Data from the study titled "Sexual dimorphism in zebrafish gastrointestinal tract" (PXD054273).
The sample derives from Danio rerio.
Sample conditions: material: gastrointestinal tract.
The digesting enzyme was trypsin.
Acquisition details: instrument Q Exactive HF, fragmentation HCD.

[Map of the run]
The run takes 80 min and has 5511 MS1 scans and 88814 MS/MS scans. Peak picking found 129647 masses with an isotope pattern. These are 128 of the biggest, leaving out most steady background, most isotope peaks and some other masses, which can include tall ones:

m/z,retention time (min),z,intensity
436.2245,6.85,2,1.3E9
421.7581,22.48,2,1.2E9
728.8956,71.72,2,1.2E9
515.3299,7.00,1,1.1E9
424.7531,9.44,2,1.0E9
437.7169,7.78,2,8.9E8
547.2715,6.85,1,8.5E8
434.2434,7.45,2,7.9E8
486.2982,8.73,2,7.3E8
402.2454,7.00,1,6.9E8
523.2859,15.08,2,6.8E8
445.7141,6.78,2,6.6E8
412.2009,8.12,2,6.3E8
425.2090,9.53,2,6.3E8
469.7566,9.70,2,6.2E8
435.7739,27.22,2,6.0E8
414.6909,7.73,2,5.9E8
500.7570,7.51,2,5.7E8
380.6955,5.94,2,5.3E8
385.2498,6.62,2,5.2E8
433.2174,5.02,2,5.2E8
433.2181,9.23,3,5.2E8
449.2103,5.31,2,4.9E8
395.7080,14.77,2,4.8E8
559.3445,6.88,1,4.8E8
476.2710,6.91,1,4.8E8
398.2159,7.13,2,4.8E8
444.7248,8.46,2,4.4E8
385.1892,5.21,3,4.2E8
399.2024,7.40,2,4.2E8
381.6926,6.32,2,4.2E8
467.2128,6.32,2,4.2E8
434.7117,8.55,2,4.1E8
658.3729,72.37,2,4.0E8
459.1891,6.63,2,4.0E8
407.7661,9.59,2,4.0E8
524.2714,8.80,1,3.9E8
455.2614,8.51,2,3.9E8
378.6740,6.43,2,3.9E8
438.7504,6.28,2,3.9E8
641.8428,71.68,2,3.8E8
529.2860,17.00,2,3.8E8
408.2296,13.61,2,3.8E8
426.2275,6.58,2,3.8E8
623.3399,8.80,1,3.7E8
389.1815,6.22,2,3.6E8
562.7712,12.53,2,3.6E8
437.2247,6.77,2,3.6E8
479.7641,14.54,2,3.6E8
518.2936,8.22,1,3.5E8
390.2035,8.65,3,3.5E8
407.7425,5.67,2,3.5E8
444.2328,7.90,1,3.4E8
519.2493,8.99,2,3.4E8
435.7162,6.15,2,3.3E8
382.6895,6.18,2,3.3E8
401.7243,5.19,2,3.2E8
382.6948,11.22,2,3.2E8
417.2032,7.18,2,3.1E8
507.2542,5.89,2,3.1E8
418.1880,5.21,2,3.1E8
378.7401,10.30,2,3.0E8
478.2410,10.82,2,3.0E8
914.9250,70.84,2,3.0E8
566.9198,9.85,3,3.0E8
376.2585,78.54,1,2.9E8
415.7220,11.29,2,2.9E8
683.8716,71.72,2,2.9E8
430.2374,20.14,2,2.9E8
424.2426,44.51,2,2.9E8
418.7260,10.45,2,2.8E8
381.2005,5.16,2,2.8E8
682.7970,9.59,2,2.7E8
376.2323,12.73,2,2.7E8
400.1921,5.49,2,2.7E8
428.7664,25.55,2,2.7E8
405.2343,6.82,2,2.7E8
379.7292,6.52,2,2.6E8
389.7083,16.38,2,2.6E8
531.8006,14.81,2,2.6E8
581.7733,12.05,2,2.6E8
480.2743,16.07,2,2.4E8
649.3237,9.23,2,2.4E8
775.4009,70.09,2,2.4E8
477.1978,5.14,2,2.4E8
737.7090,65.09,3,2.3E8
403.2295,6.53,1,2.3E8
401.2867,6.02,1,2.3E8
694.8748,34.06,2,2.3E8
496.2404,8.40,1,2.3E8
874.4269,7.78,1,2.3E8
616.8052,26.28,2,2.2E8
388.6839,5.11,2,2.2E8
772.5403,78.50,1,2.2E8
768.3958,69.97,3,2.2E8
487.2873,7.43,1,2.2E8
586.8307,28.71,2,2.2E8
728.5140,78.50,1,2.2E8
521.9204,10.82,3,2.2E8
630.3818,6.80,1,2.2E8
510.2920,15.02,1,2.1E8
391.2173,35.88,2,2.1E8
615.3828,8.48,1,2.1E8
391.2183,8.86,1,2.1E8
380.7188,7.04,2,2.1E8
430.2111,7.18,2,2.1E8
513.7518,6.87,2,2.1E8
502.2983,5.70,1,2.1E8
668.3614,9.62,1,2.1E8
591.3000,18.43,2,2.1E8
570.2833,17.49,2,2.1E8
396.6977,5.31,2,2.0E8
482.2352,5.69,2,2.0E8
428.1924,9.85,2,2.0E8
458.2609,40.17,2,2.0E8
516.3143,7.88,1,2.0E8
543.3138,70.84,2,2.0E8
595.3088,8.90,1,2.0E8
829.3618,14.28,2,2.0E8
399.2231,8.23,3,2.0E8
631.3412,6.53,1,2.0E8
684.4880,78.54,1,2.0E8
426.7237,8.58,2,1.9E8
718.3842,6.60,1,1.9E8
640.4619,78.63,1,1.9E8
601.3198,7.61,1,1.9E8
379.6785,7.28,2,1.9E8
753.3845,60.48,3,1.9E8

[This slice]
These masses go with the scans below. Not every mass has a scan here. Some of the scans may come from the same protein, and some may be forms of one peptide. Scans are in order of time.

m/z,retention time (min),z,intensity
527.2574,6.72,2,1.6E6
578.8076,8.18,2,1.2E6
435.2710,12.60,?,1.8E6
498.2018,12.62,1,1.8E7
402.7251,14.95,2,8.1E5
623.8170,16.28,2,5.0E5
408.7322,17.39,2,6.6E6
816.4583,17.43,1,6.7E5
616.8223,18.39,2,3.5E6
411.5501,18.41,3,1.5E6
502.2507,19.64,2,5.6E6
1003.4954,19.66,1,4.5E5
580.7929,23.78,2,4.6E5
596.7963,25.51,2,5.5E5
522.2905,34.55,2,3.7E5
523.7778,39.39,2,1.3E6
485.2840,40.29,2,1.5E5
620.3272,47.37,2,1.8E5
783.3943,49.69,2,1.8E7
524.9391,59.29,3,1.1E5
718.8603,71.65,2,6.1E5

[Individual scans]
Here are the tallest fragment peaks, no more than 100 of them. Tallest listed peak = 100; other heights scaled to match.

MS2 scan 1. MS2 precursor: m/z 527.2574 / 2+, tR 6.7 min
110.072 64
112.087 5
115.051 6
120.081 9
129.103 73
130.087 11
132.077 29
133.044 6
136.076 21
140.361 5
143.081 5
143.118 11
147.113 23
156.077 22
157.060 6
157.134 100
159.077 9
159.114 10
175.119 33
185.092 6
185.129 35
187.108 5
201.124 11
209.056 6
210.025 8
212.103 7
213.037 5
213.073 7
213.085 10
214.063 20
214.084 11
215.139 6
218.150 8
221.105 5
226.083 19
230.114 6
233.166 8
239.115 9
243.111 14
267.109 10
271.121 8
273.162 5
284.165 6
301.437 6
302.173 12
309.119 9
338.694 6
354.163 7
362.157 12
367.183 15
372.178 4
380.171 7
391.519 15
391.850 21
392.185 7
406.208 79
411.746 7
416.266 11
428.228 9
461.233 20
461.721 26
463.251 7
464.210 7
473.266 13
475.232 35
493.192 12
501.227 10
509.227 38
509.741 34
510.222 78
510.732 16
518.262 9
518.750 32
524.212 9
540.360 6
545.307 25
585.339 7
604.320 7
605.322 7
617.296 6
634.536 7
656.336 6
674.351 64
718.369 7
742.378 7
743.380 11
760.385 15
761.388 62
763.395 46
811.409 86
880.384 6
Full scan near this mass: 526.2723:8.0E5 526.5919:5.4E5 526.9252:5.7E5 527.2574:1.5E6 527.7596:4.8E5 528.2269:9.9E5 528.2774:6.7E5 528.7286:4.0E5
Fragment matches: 811.409 = y6; 406.208 = y6^2+; 110.072 = imm. H; 674.351 = y5; 175.119 = y1; 518.750 = p-NH3^2+; 461.721 = y7-NH3^2+; 545.307 = y4; 461.233 = y7-H2O^2+; 226.083 = b2-NH3; 243.111 = b2; 362.157 = b3-H2O; 416.266 = y3; 524.212 = int QHEE; 518.262 = p-H2O^2+; 380.171 = b3; 656.336 = y5-H2O; 273.162 = y4^2+; 112.087 = imm. R-NH3
Ranking: {"NQHEEQLR": "99%"}

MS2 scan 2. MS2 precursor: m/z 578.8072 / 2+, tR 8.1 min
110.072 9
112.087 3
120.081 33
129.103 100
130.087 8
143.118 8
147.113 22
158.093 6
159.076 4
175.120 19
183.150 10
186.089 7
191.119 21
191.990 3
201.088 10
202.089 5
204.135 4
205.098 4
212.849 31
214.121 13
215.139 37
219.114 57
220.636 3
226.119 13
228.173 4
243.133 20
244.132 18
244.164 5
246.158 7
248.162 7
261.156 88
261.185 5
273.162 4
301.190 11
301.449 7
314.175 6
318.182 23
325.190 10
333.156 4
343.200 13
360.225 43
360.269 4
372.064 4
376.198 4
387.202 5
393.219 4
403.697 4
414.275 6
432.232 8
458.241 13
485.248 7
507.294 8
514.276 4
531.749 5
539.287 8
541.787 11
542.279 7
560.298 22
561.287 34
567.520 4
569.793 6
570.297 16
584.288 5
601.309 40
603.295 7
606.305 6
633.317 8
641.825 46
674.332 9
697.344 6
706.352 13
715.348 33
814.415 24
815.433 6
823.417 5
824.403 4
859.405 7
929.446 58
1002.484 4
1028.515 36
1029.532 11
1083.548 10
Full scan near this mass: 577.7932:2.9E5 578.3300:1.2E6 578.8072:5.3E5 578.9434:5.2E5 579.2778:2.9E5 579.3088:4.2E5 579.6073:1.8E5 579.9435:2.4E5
Fragment matches: 929.446 = y8; 601.309 = y5; 1028.515 = y9; 715.348 = y6; 814.415 = y7; 318.182 = b6-H2O^2+; 175.120 = y1; 570.297 = p-NH3^2+; 343.200 = b3; 325.190 = b3-H2O; 539.287 = b5-NH3; 314.175 = int VDV; 697.344 = y6-H2O; 158.093 = y1-NH3; 584.288 = y5-NH3; 228.173 = b2; 376.198 = y3; 112.087 = imm. R-NH3
Ranking: {"KVDVNPQSNR": "99%"}

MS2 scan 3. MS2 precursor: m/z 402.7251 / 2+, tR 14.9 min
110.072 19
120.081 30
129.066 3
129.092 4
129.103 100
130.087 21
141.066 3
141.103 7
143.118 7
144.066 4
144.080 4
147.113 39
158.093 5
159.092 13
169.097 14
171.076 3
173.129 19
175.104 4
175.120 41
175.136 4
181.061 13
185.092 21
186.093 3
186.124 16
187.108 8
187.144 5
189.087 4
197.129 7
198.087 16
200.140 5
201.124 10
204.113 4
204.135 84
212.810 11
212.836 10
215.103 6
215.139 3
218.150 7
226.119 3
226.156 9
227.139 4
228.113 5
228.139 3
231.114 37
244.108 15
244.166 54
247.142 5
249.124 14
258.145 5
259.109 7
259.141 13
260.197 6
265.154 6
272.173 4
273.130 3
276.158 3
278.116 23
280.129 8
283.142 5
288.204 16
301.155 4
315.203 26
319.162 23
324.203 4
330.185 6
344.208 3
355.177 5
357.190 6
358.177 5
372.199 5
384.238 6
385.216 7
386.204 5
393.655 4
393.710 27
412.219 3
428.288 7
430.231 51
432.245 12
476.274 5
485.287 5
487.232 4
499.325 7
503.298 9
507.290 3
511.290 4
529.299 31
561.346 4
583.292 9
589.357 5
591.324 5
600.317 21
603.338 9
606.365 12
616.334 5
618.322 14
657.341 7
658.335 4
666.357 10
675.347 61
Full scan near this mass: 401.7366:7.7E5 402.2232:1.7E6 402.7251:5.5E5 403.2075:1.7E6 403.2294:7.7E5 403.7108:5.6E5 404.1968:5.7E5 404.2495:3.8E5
Fragment matches: 129.103 = y1-H2O; 204.135 = y2; 675.347 = y6; 147.113 = y1; 393.710 = p-NH3^2+; 319.162 = y3; 130.087 = y1-NH3; 600.317 = b5; 186.124 = b2; 618.322 = y5; 169.097 = b2-NH3; 159.092 = imm. W; 432.245 = y4; 583.292 = b5-NH3; 187.108 = y2-NH3; 657.341 = b6; 357.190 = int GWL; 485.287 = b4; 355.177 = b3-NH3; 372.199 = b3; 301.155 = y3-H2O; 344.208 = a3
Ranking: {"KGWLDGK as its M+1 isotope": "99%"}

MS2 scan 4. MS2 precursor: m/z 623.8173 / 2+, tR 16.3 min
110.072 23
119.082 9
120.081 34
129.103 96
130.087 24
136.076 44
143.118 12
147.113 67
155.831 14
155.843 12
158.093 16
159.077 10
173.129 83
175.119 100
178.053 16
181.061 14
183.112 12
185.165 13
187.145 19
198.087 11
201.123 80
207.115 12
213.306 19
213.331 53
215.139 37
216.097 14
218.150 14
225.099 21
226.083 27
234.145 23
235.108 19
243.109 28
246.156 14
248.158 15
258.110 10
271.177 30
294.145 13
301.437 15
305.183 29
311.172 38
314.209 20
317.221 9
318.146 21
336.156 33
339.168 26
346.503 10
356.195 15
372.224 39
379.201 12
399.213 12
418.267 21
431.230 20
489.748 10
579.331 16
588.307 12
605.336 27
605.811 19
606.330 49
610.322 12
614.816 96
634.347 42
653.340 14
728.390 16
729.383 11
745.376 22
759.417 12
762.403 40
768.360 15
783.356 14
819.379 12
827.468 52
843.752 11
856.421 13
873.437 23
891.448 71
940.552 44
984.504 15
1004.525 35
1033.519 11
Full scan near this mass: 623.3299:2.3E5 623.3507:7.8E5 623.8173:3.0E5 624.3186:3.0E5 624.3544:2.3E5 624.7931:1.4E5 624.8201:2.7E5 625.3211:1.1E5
Fragment matches: 614.816 = p-H2O^2+; 129.103 = y1-H2O; 891.448 = y8; 147.113 = y1; 634.347 = y6; 762.403 = y7; 1004.525 = y9; 305.183 = y3; 243.109 = b2; 226.083 = b2-NH3; 339.168 = b3-NH3; 130.087 = y1-NH3; 873.437 = y8-H2O; 745.376 = y7-NH3; 418.267 = y4; 225.099 = b2-H2O; 248.158 = y2; 356.195 = b3
Ranking: {"QNIEQSELGTK": "99%"}

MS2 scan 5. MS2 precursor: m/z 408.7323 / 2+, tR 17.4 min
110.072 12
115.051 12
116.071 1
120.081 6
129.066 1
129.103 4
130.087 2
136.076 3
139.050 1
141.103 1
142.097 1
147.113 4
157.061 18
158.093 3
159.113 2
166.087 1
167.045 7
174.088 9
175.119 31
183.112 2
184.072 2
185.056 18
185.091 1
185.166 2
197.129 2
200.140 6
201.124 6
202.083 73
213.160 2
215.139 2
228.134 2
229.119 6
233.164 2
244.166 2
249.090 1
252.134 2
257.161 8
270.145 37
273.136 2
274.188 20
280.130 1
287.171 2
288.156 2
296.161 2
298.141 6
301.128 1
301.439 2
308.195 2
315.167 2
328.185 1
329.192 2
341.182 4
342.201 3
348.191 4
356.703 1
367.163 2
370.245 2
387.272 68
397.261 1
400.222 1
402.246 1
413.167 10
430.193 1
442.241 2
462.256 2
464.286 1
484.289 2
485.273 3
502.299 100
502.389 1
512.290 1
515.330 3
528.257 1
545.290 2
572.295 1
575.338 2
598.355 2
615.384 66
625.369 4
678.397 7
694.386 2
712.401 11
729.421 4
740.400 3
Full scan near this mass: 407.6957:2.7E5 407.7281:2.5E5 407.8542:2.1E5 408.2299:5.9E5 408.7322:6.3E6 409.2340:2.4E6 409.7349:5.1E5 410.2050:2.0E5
Fragment matches: 502.299 = y4; 202.083 = b2; 387.272 = y3; 615.384 = y5; 175.119 = y1; 274.188 = y2; 185.056 = b2-NH3; 712.401 = y6-NH3; 413.167 = b4-NH3; 174.088 = a2; 257.161 = y2-NH3; 298.141 = b3-NH3; 200.140 = int NI-CO; 229.119 = int ID; 201.124 = int ID-CO; 729.421 = y6; 485.273 = y4-NH3; 342.201 = int IDI; 158.093 = y1-NH3; 315.167 = b3; 370.245 = y3-NH3; 484.289 = y4-H2O; 213.160 = int IV; 184.072 = b2-H2O; 228.134 = int NI; 308.195 = y5^2+; 598.355 = y5-NH3; 287.171 = a3; 185.166 = int IV-CO; 430.193 = b4; 400.222 = p-NH3^2+; 356.703 = y6-NH3^2+; 328.185 = int DIV
Ranking: {"SNIDIVR": "99%"}

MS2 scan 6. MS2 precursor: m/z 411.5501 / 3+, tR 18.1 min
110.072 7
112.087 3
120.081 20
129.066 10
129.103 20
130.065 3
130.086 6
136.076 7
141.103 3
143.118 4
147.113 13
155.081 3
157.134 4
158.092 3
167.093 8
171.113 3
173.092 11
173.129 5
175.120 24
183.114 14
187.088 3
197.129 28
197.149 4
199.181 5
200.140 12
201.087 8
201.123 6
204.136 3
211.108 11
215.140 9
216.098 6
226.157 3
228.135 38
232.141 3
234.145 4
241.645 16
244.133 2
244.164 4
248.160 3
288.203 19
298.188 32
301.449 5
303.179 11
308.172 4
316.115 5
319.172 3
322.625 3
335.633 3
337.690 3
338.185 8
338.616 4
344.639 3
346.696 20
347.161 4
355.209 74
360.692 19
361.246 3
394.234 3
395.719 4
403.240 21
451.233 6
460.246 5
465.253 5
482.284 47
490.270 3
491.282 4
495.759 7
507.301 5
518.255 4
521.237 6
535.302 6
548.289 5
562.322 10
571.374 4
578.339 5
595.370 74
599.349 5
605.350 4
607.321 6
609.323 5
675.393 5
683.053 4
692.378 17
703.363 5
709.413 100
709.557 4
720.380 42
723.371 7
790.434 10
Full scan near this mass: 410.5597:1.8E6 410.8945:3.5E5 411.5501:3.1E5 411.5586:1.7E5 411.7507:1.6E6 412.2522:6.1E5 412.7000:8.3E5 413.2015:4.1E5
Fragment matches: 129.103 = y1-H2O; 147.113 = y1; 790.434 = y7; 562.322 = y5; 215.140 = a2; 495.759 = y9^2+; 130.086 = y1-NH3; 451.233 = y8-H2O^2+; 460.246 = y8^2+; 491.282 = y4; 395.719 = y7^2+; 248.160 = y2
Ranking: {"EIAEDLADKTK": "90%"}

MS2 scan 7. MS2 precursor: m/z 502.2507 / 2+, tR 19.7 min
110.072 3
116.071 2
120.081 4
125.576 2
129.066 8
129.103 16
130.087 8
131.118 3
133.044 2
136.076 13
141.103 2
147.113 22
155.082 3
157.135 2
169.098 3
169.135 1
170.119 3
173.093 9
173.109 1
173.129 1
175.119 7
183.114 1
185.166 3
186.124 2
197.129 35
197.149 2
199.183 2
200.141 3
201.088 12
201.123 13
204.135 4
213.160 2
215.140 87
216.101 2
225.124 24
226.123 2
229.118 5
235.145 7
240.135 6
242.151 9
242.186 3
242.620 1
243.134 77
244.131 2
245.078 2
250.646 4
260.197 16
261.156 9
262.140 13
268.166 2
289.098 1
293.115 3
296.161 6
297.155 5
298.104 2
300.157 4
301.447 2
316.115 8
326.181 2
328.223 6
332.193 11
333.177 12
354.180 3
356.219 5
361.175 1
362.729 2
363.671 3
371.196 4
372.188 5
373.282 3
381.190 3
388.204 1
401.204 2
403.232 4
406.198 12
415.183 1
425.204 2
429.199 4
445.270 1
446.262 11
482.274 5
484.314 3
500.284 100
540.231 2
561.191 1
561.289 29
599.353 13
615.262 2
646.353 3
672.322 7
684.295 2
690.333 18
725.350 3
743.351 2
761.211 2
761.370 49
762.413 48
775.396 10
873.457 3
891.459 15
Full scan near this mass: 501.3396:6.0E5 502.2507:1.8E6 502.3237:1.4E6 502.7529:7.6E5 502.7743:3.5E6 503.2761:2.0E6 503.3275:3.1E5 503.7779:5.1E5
Against scan 6, the neutral mass is about 229.14 Da lighter. Recurring here: scan 6's y1. Moved by the same mass, divided by the ion's charge: that scan's y4 to 262.140 (y2 here), y5 to 333.177 (y3 here), y7 to 561.289 (y5 here), y9^2+ to 381.190 (y7^2+ here).
Fragment matches: 215.140 = a2; 243.134 = b2; 761.370 = y7; 561.289 = y5; 225.124 = b2-H2O; 147.113 = y1; 690.333 = y6; 129.103 = y1-H2O; 262.140 = y2; 201.123 = int DL-CO; 201.088 = int AE; 333.177 = y3; 446.262 = y4; 173.093 = int AE-CO; 316.115 = int AED; 130.087 = y1-NH3; 672.322 = y6-H2O; 296.161 = b3-H2O; 229.118 = int DL; 429.199 = int IAED; 300.157 = int DLA; 381.190 = y7^2+; 244.131 = y2-H2O; 540.231 = b5-H2O; 245.078 = int ED; 425.204 = b4-H2O; 298.104 = int AED-H2O; 415.183 = int DLAD
Ranking: {"EIAEDLADK": "99%"}
Likely interfering peptide: IEYVPAAGGK (2+), giving 204.135 = y2; 261.156 = y3; 332.193 = y4; 403.232 = y5; 406.198 = b3; 500.284 = y6; 599.353 = y7; 762.413 = y8; 891.459 = y9

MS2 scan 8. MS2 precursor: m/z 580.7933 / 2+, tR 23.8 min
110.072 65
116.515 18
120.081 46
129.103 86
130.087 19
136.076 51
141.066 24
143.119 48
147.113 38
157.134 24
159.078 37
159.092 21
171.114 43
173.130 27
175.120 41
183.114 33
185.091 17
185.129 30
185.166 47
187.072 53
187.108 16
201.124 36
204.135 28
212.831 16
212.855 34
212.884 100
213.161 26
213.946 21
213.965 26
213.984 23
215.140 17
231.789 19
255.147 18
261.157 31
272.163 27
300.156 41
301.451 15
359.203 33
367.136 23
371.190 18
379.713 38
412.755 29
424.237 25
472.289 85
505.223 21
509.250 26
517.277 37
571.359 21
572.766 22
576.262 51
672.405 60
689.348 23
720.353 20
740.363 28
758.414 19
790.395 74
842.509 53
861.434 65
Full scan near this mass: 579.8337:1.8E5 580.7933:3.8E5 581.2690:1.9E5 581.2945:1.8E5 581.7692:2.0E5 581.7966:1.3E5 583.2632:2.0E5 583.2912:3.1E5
Fragment matches: 129.103 = y1-H2O; 790.395 = y7; 861.434 = y8; 187.072 = b2; 576.262 = y5; 300.156 = b3; 147.113 = y1; 159.078 = a2; 261.157 = y2; 272.163 = a3; 689.348 = y6; 505.223 = y4; 130.087 = y1-NH3; 371.190 = b4
Ranking: {"GEIATLADENK": "99%"}

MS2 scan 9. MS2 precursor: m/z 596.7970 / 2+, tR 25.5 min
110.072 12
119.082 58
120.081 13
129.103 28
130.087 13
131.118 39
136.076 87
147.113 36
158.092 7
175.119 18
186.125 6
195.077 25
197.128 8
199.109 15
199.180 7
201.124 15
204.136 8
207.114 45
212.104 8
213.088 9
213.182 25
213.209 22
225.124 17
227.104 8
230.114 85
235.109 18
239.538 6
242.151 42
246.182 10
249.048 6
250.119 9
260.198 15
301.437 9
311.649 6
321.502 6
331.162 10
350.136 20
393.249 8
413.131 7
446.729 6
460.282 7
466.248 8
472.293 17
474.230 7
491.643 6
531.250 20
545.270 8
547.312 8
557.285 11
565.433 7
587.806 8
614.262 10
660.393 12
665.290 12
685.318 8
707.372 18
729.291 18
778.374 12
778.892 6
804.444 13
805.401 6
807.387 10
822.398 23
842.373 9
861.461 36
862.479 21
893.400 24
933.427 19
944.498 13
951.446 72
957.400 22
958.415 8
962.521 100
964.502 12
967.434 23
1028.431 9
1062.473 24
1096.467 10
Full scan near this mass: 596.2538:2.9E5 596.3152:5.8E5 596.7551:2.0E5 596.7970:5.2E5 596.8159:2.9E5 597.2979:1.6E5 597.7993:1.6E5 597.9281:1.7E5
Fragment matches: 951.446 = y8; 242.151 = b2; 147.113 = y1; 129.103 = y1-H2O; 1062.473 = y9-NH3; 822.398 = y7; 531.250 = y9-H2O^2+; 933.427 = y8-H2O; 707.372 = y6; 225.124 = b2-NH3; 130.087 = y1-NH3; 120.081 = imm. F; 246.182 = y2; 393.249 = y3
Ranking: {"LQEDGEQFVK": "99%"}
Likely interfering peptide: TQTGGSLSAELK (2+), giving 230.114 = b2; 260.198 = y2; 331.162 = b3; 547.312 = y5; 660.393 = y6; 804.444 = y8; 962.521 = y10

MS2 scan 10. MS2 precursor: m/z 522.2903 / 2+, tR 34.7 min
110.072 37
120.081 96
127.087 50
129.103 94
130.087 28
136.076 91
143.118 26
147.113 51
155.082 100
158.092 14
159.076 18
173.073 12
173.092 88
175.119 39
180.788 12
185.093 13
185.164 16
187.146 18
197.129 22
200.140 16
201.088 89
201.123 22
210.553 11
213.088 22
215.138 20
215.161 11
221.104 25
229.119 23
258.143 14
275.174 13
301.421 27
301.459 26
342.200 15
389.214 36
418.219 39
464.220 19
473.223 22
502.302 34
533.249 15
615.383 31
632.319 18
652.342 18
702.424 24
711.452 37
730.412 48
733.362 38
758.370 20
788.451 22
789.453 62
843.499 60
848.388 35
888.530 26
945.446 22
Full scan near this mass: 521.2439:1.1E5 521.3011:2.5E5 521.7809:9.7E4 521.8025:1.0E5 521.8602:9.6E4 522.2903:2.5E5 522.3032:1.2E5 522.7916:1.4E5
Fragment matches: 129.103 = y1-H2O; 201.088 = b2; 173.092 = a2; 843.499 = y7; 147.113 = y1; 730.412 = y6; 389.214 = y3; 502.302 = y4; 615.383 = y5; 130.087 = y1-NH3; 258.143 = y2-NH3; 275.174 = y2
Ranking: {"AELDLINQK": "99%"}

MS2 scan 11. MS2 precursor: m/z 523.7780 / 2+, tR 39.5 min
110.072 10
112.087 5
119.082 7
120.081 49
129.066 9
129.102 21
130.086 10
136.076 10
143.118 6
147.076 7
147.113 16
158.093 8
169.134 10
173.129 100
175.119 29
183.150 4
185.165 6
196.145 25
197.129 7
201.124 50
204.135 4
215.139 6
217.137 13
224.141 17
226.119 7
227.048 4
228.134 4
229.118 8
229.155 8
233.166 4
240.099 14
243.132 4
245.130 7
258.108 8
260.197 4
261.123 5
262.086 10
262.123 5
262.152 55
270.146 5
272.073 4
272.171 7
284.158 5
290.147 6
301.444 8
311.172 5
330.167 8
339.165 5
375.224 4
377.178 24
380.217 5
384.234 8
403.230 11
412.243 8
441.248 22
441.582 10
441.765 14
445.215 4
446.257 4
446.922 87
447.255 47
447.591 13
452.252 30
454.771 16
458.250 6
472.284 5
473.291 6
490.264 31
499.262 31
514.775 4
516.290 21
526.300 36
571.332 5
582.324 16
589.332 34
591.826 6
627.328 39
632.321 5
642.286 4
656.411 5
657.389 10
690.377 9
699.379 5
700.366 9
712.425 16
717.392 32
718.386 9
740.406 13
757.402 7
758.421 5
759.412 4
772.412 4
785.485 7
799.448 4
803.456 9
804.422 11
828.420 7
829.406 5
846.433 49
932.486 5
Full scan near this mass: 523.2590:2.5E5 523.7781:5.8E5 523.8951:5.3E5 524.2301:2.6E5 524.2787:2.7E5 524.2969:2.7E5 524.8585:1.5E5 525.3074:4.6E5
Fragment matches: 173.129 = a2; 262.152 = y2; 201.124 = b2; 846.433 = y7; 589.332 = y5; 717.392 = y6; 490.264 = y4; 175.119 = y1; 377.178 = y3; 700.366 = y6-NH3; 158.093 = y1-NH3; 330.167 = b3; 828.420 = y7-H2O; 112.087 = imm. R-NH3; 829.406 = y7-NH3; 699.379 = y6-H2O; 514.775 = p-H2O^2+
Ranking: {"SLEQVIDSR": "99%"}

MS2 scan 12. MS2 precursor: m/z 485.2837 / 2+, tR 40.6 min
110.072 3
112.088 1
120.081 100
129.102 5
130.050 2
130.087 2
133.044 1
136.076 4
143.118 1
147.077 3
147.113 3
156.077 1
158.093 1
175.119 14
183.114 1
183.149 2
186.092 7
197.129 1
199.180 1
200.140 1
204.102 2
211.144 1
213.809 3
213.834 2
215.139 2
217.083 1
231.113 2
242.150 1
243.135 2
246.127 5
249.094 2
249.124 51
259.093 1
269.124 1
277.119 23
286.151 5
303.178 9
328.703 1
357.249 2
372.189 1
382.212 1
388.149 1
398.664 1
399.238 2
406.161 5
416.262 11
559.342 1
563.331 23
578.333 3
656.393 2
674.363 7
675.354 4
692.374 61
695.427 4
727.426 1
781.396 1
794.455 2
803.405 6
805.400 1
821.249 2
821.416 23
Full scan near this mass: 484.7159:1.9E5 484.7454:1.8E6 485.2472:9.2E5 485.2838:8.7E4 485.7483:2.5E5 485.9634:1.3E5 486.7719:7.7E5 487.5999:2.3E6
Fragment matches: 129.102 = y1-H2O; 147.113 = y1; 130.087 = y1-NH3; 215.139 = a2; 243.135 = b2; 656.393 = y6; 559.342 = y5; 328.703 = y6^2+; 727.426 = y7
Ranking: {"ELAPLLADK": "45%"}

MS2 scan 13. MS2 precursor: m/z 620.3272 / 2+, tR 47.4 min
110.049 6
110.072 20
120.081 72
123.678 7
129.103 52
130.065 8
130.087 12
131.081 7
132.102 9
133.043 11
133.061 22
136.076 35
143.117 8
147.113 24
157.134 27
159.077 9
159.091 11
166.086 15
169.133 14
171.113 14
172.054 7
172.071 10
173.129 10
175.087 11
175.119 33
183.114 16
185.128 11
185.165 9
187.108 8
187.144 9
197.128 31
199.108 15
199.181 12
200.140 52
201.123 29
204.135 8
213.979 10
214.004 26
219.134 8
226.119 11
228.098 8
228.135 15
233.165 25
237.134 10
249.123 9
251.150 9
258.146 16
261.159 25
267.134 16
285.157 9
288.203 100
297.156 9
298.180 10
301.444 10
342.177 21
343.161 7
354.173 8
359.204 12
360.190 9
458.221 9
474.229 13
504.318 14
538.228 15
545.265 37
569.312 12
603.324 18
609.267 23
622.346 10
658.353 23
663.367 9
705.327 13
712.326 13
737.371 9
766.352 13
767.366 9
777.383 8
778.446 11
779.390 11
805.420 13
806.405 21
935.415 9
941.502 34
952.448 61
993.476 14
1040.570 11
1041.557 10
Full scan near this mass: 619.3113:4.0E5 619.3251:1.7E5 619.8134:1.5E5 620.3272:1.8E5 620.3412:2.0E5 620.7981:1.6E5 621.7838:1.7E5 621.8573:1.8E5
Fragment matches: none made
Ranking: unidentified

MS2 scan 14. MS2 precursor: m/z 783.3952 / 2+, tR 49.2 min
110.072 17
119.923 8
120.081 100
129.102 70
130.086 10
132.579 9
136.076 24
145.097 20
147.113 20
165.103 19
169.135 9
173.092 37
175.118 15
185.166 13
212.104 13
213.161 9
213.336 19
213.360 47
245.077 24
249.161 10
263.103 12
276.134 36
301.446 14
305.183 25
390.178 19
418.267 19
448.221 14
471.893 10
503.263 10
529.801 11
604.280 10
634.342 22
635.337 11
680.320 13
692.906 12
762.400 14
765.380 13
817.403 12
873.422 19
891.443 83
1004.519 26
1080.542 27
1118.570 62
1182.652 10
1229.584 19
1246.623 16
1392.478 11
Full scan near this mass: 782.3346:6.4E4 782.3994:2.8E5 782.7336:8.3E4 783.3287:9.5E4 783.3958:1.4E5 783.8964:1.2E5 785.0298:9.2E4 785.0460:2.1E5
Relative to scan 4, the neutral mass is about 319.16 Da heavier. Shared peaks include that scan's y1, y3, y4, y6, y7, y8 and y9.
Fragment matches: 120.081 = imm. F; 891.443 = y8; 129.102 = y1-H2O; 1118.570 = y10; 173.092 = b2; 276.134 = int FQ; 1004.519 = y9; 305.183 = y3; 634.342 = y6; 145.097 = a2; 147.113 = y1; 390.178 = int FQN; 418.267 = y4; 1246.623 = y11; 448.221 = b4; 762.400 = y7; 503.263 = int FQNI; 130.086 = y1-NH3
Ranking: {"TAFQNIEQSELGTK": "99%"}

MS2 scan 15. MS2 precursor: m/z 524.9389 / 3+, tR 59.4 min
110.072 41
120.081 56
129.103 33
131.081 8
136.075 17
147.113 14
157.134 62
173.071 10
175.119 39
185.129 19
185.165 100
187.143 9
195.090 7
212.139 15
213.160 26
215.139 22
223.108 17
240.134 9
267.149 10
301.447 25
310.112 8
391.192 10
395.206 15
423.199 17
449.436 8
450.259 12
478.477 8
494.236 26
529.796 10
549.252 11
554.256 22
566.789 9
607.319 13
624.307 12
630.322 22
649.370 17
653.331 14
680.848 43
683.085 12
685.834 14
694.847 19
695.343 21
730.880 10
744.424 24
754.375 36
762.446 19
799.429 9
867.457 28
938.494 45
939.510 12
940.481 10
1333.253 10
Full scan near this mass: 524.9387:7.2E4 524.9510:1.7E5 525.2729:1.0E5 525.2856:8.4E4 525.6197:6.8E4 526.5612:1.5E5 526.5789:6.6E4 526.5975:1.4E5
Fragment matches: 157.134 = a2; 120.081 = imm. F; 110.072 = imm. H; 175.119 = y1; 630.322 = y11^2+; 695.343 = y12^2+ isotope; 762.446 = y6; 694.847 = y12^2+; 185.129 = b2; 649.370 = y5; 423.199 = int GHLD; 685.834 = y12-H2O^2+; 939.510 = y8-NH3; 450.259 = y7^2+
Ranking: {"ALESDTGHLDLFVR": "90%"}
Likely interfering peptide: LVIDGHAITVYSER (3+), giving 213.160 = b2; 391.192 = y3; 554.256 = y4; 754.375 = y6; 867.457 = y7; 938.494 = y8

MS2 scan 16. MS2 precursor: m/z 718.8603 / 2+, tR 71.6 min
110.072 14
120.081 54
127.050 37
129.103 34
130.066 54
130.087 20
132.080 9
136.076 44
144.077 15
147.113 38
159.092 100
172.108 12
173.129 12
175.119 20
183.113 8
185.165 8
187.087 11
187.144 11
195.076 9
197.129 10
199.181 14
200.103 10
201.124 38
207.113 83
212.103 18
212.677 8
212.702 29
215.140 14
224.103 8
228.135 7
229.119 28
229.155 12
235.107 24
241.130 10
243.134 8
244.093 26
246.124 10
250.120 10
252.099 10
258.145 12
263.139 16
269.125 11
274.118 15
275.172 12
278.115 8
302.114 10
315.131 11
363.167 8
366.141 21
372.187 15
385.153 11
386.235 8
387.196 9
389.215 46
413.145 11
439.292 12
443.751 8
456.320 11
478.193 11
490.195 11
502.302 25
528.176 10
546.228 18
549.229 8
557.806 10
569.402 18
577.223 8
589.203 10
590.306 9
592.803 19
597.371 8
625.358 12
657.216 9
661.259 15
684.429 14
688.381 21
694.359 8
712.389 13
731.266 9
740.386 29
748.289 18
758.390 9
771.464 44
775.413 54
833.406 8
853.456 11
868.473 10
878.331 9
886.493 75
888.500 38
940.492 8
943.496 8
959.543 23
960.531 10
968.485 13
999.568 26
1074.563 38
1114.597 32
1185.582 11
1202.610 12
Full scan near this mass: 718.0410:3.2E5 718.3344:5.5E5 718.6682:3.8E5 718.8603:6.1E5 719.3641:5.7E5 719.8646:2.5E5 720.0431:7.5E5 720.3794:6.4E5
Fragment matches: 159.092 = imm. W; 207.113 = a2; 775.413 = y6; 120.081 = imm. F; 389.215 = y3; 888.500 = y7; 1074.563 = y9; 147.113 = y1; 129.103 = y1-H2O; 502.302 = y4; 235.107 = b2; 959.543 = y8; 688.381 = y5; 130.087 = y1-NH3; 592.803 = y10-H2O^2+; 372.187 = y3-NH3; 258.145 = y2-NH3; 1202.610 = y10; 275.172 = y2; 315.131 = int QDA; 1185.582 = y10-NH3; 478.193 = b4; 758.390 = y6-NH3; 363.167 = b3; 549.229 = b5
Ranking: {"SFQDALSWINQK": "99%"}

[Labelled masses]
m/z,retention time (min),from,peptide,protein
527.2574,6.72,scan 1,NQHEEQLR,lmna
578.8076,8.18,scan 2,KVDVNPQSNR,aco2
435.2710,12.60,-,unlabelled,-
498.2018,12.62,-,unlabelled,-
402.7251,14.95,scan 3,KGWLDGK as its M+1 isotope,dspa
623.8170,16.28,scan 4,QNIEQSELGTK,apoc1
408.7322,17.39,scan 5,SNIDIVR,aco2
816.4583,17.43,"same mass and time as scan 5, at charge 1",SNIDIVR,aco2
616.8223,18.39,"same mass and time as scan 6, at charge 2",EIAEDLADKTK,apoc1
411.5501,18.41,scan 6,EIAEDLADKTK,apoc1
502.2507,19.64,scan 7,EIAEDLADK,apoc1
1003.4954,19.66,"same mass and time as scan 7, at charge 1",EIAEDLADK,apoc1
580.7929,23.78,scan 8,GEIATLADENK,aco2
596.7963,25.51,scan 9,LQEDGEQFVK,a variant or close relative of scp2a
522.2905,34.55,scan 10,AELDLINQK,dspa
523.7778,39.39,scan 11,SLEQVIDSR,scp2a
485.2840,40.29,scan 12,ELAPLLADK (only a guess),"Uncharacterized protein isoform X1 (A0AC58IGN8), if the peptide is right"
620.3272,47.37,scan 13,unlabelled,-
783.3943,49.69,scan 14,TAFQNIEQSELGTK,apoc1
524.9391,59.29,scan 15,ALESDTGHLDLFVR,Uncharacterized protein isoform X1 (A0AC58IGN8)
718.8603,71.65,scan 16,SFQDALSWINQK,dspa

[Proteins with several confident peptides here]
- Scans 2, 5 and 8: 3 peptides of Aconitate hydratase, mitochondrial (aco2, Q6PEI6). These scans cover residues 52-58, 315-325 and 557-566 of its 782 residues.
- Scans 3, 10 and 16: 3 peptides of Desmoplakin-A (dspa, A0A8M2BID5). These scans cover residues 198-209, 782-790 and 1950-1956 of its 2059 residues.
- Scans 4, 6, 7 and 14: 4 peptides of Apolipoprotein C-I (apoc1, E9QDI1). These scans cover residues 40-64 of its 85 residues.
- Scans 9 and 11: 2 peptides of Sterol carrier protein 2 (scp2a, Q6P4V5) or of its close relatives.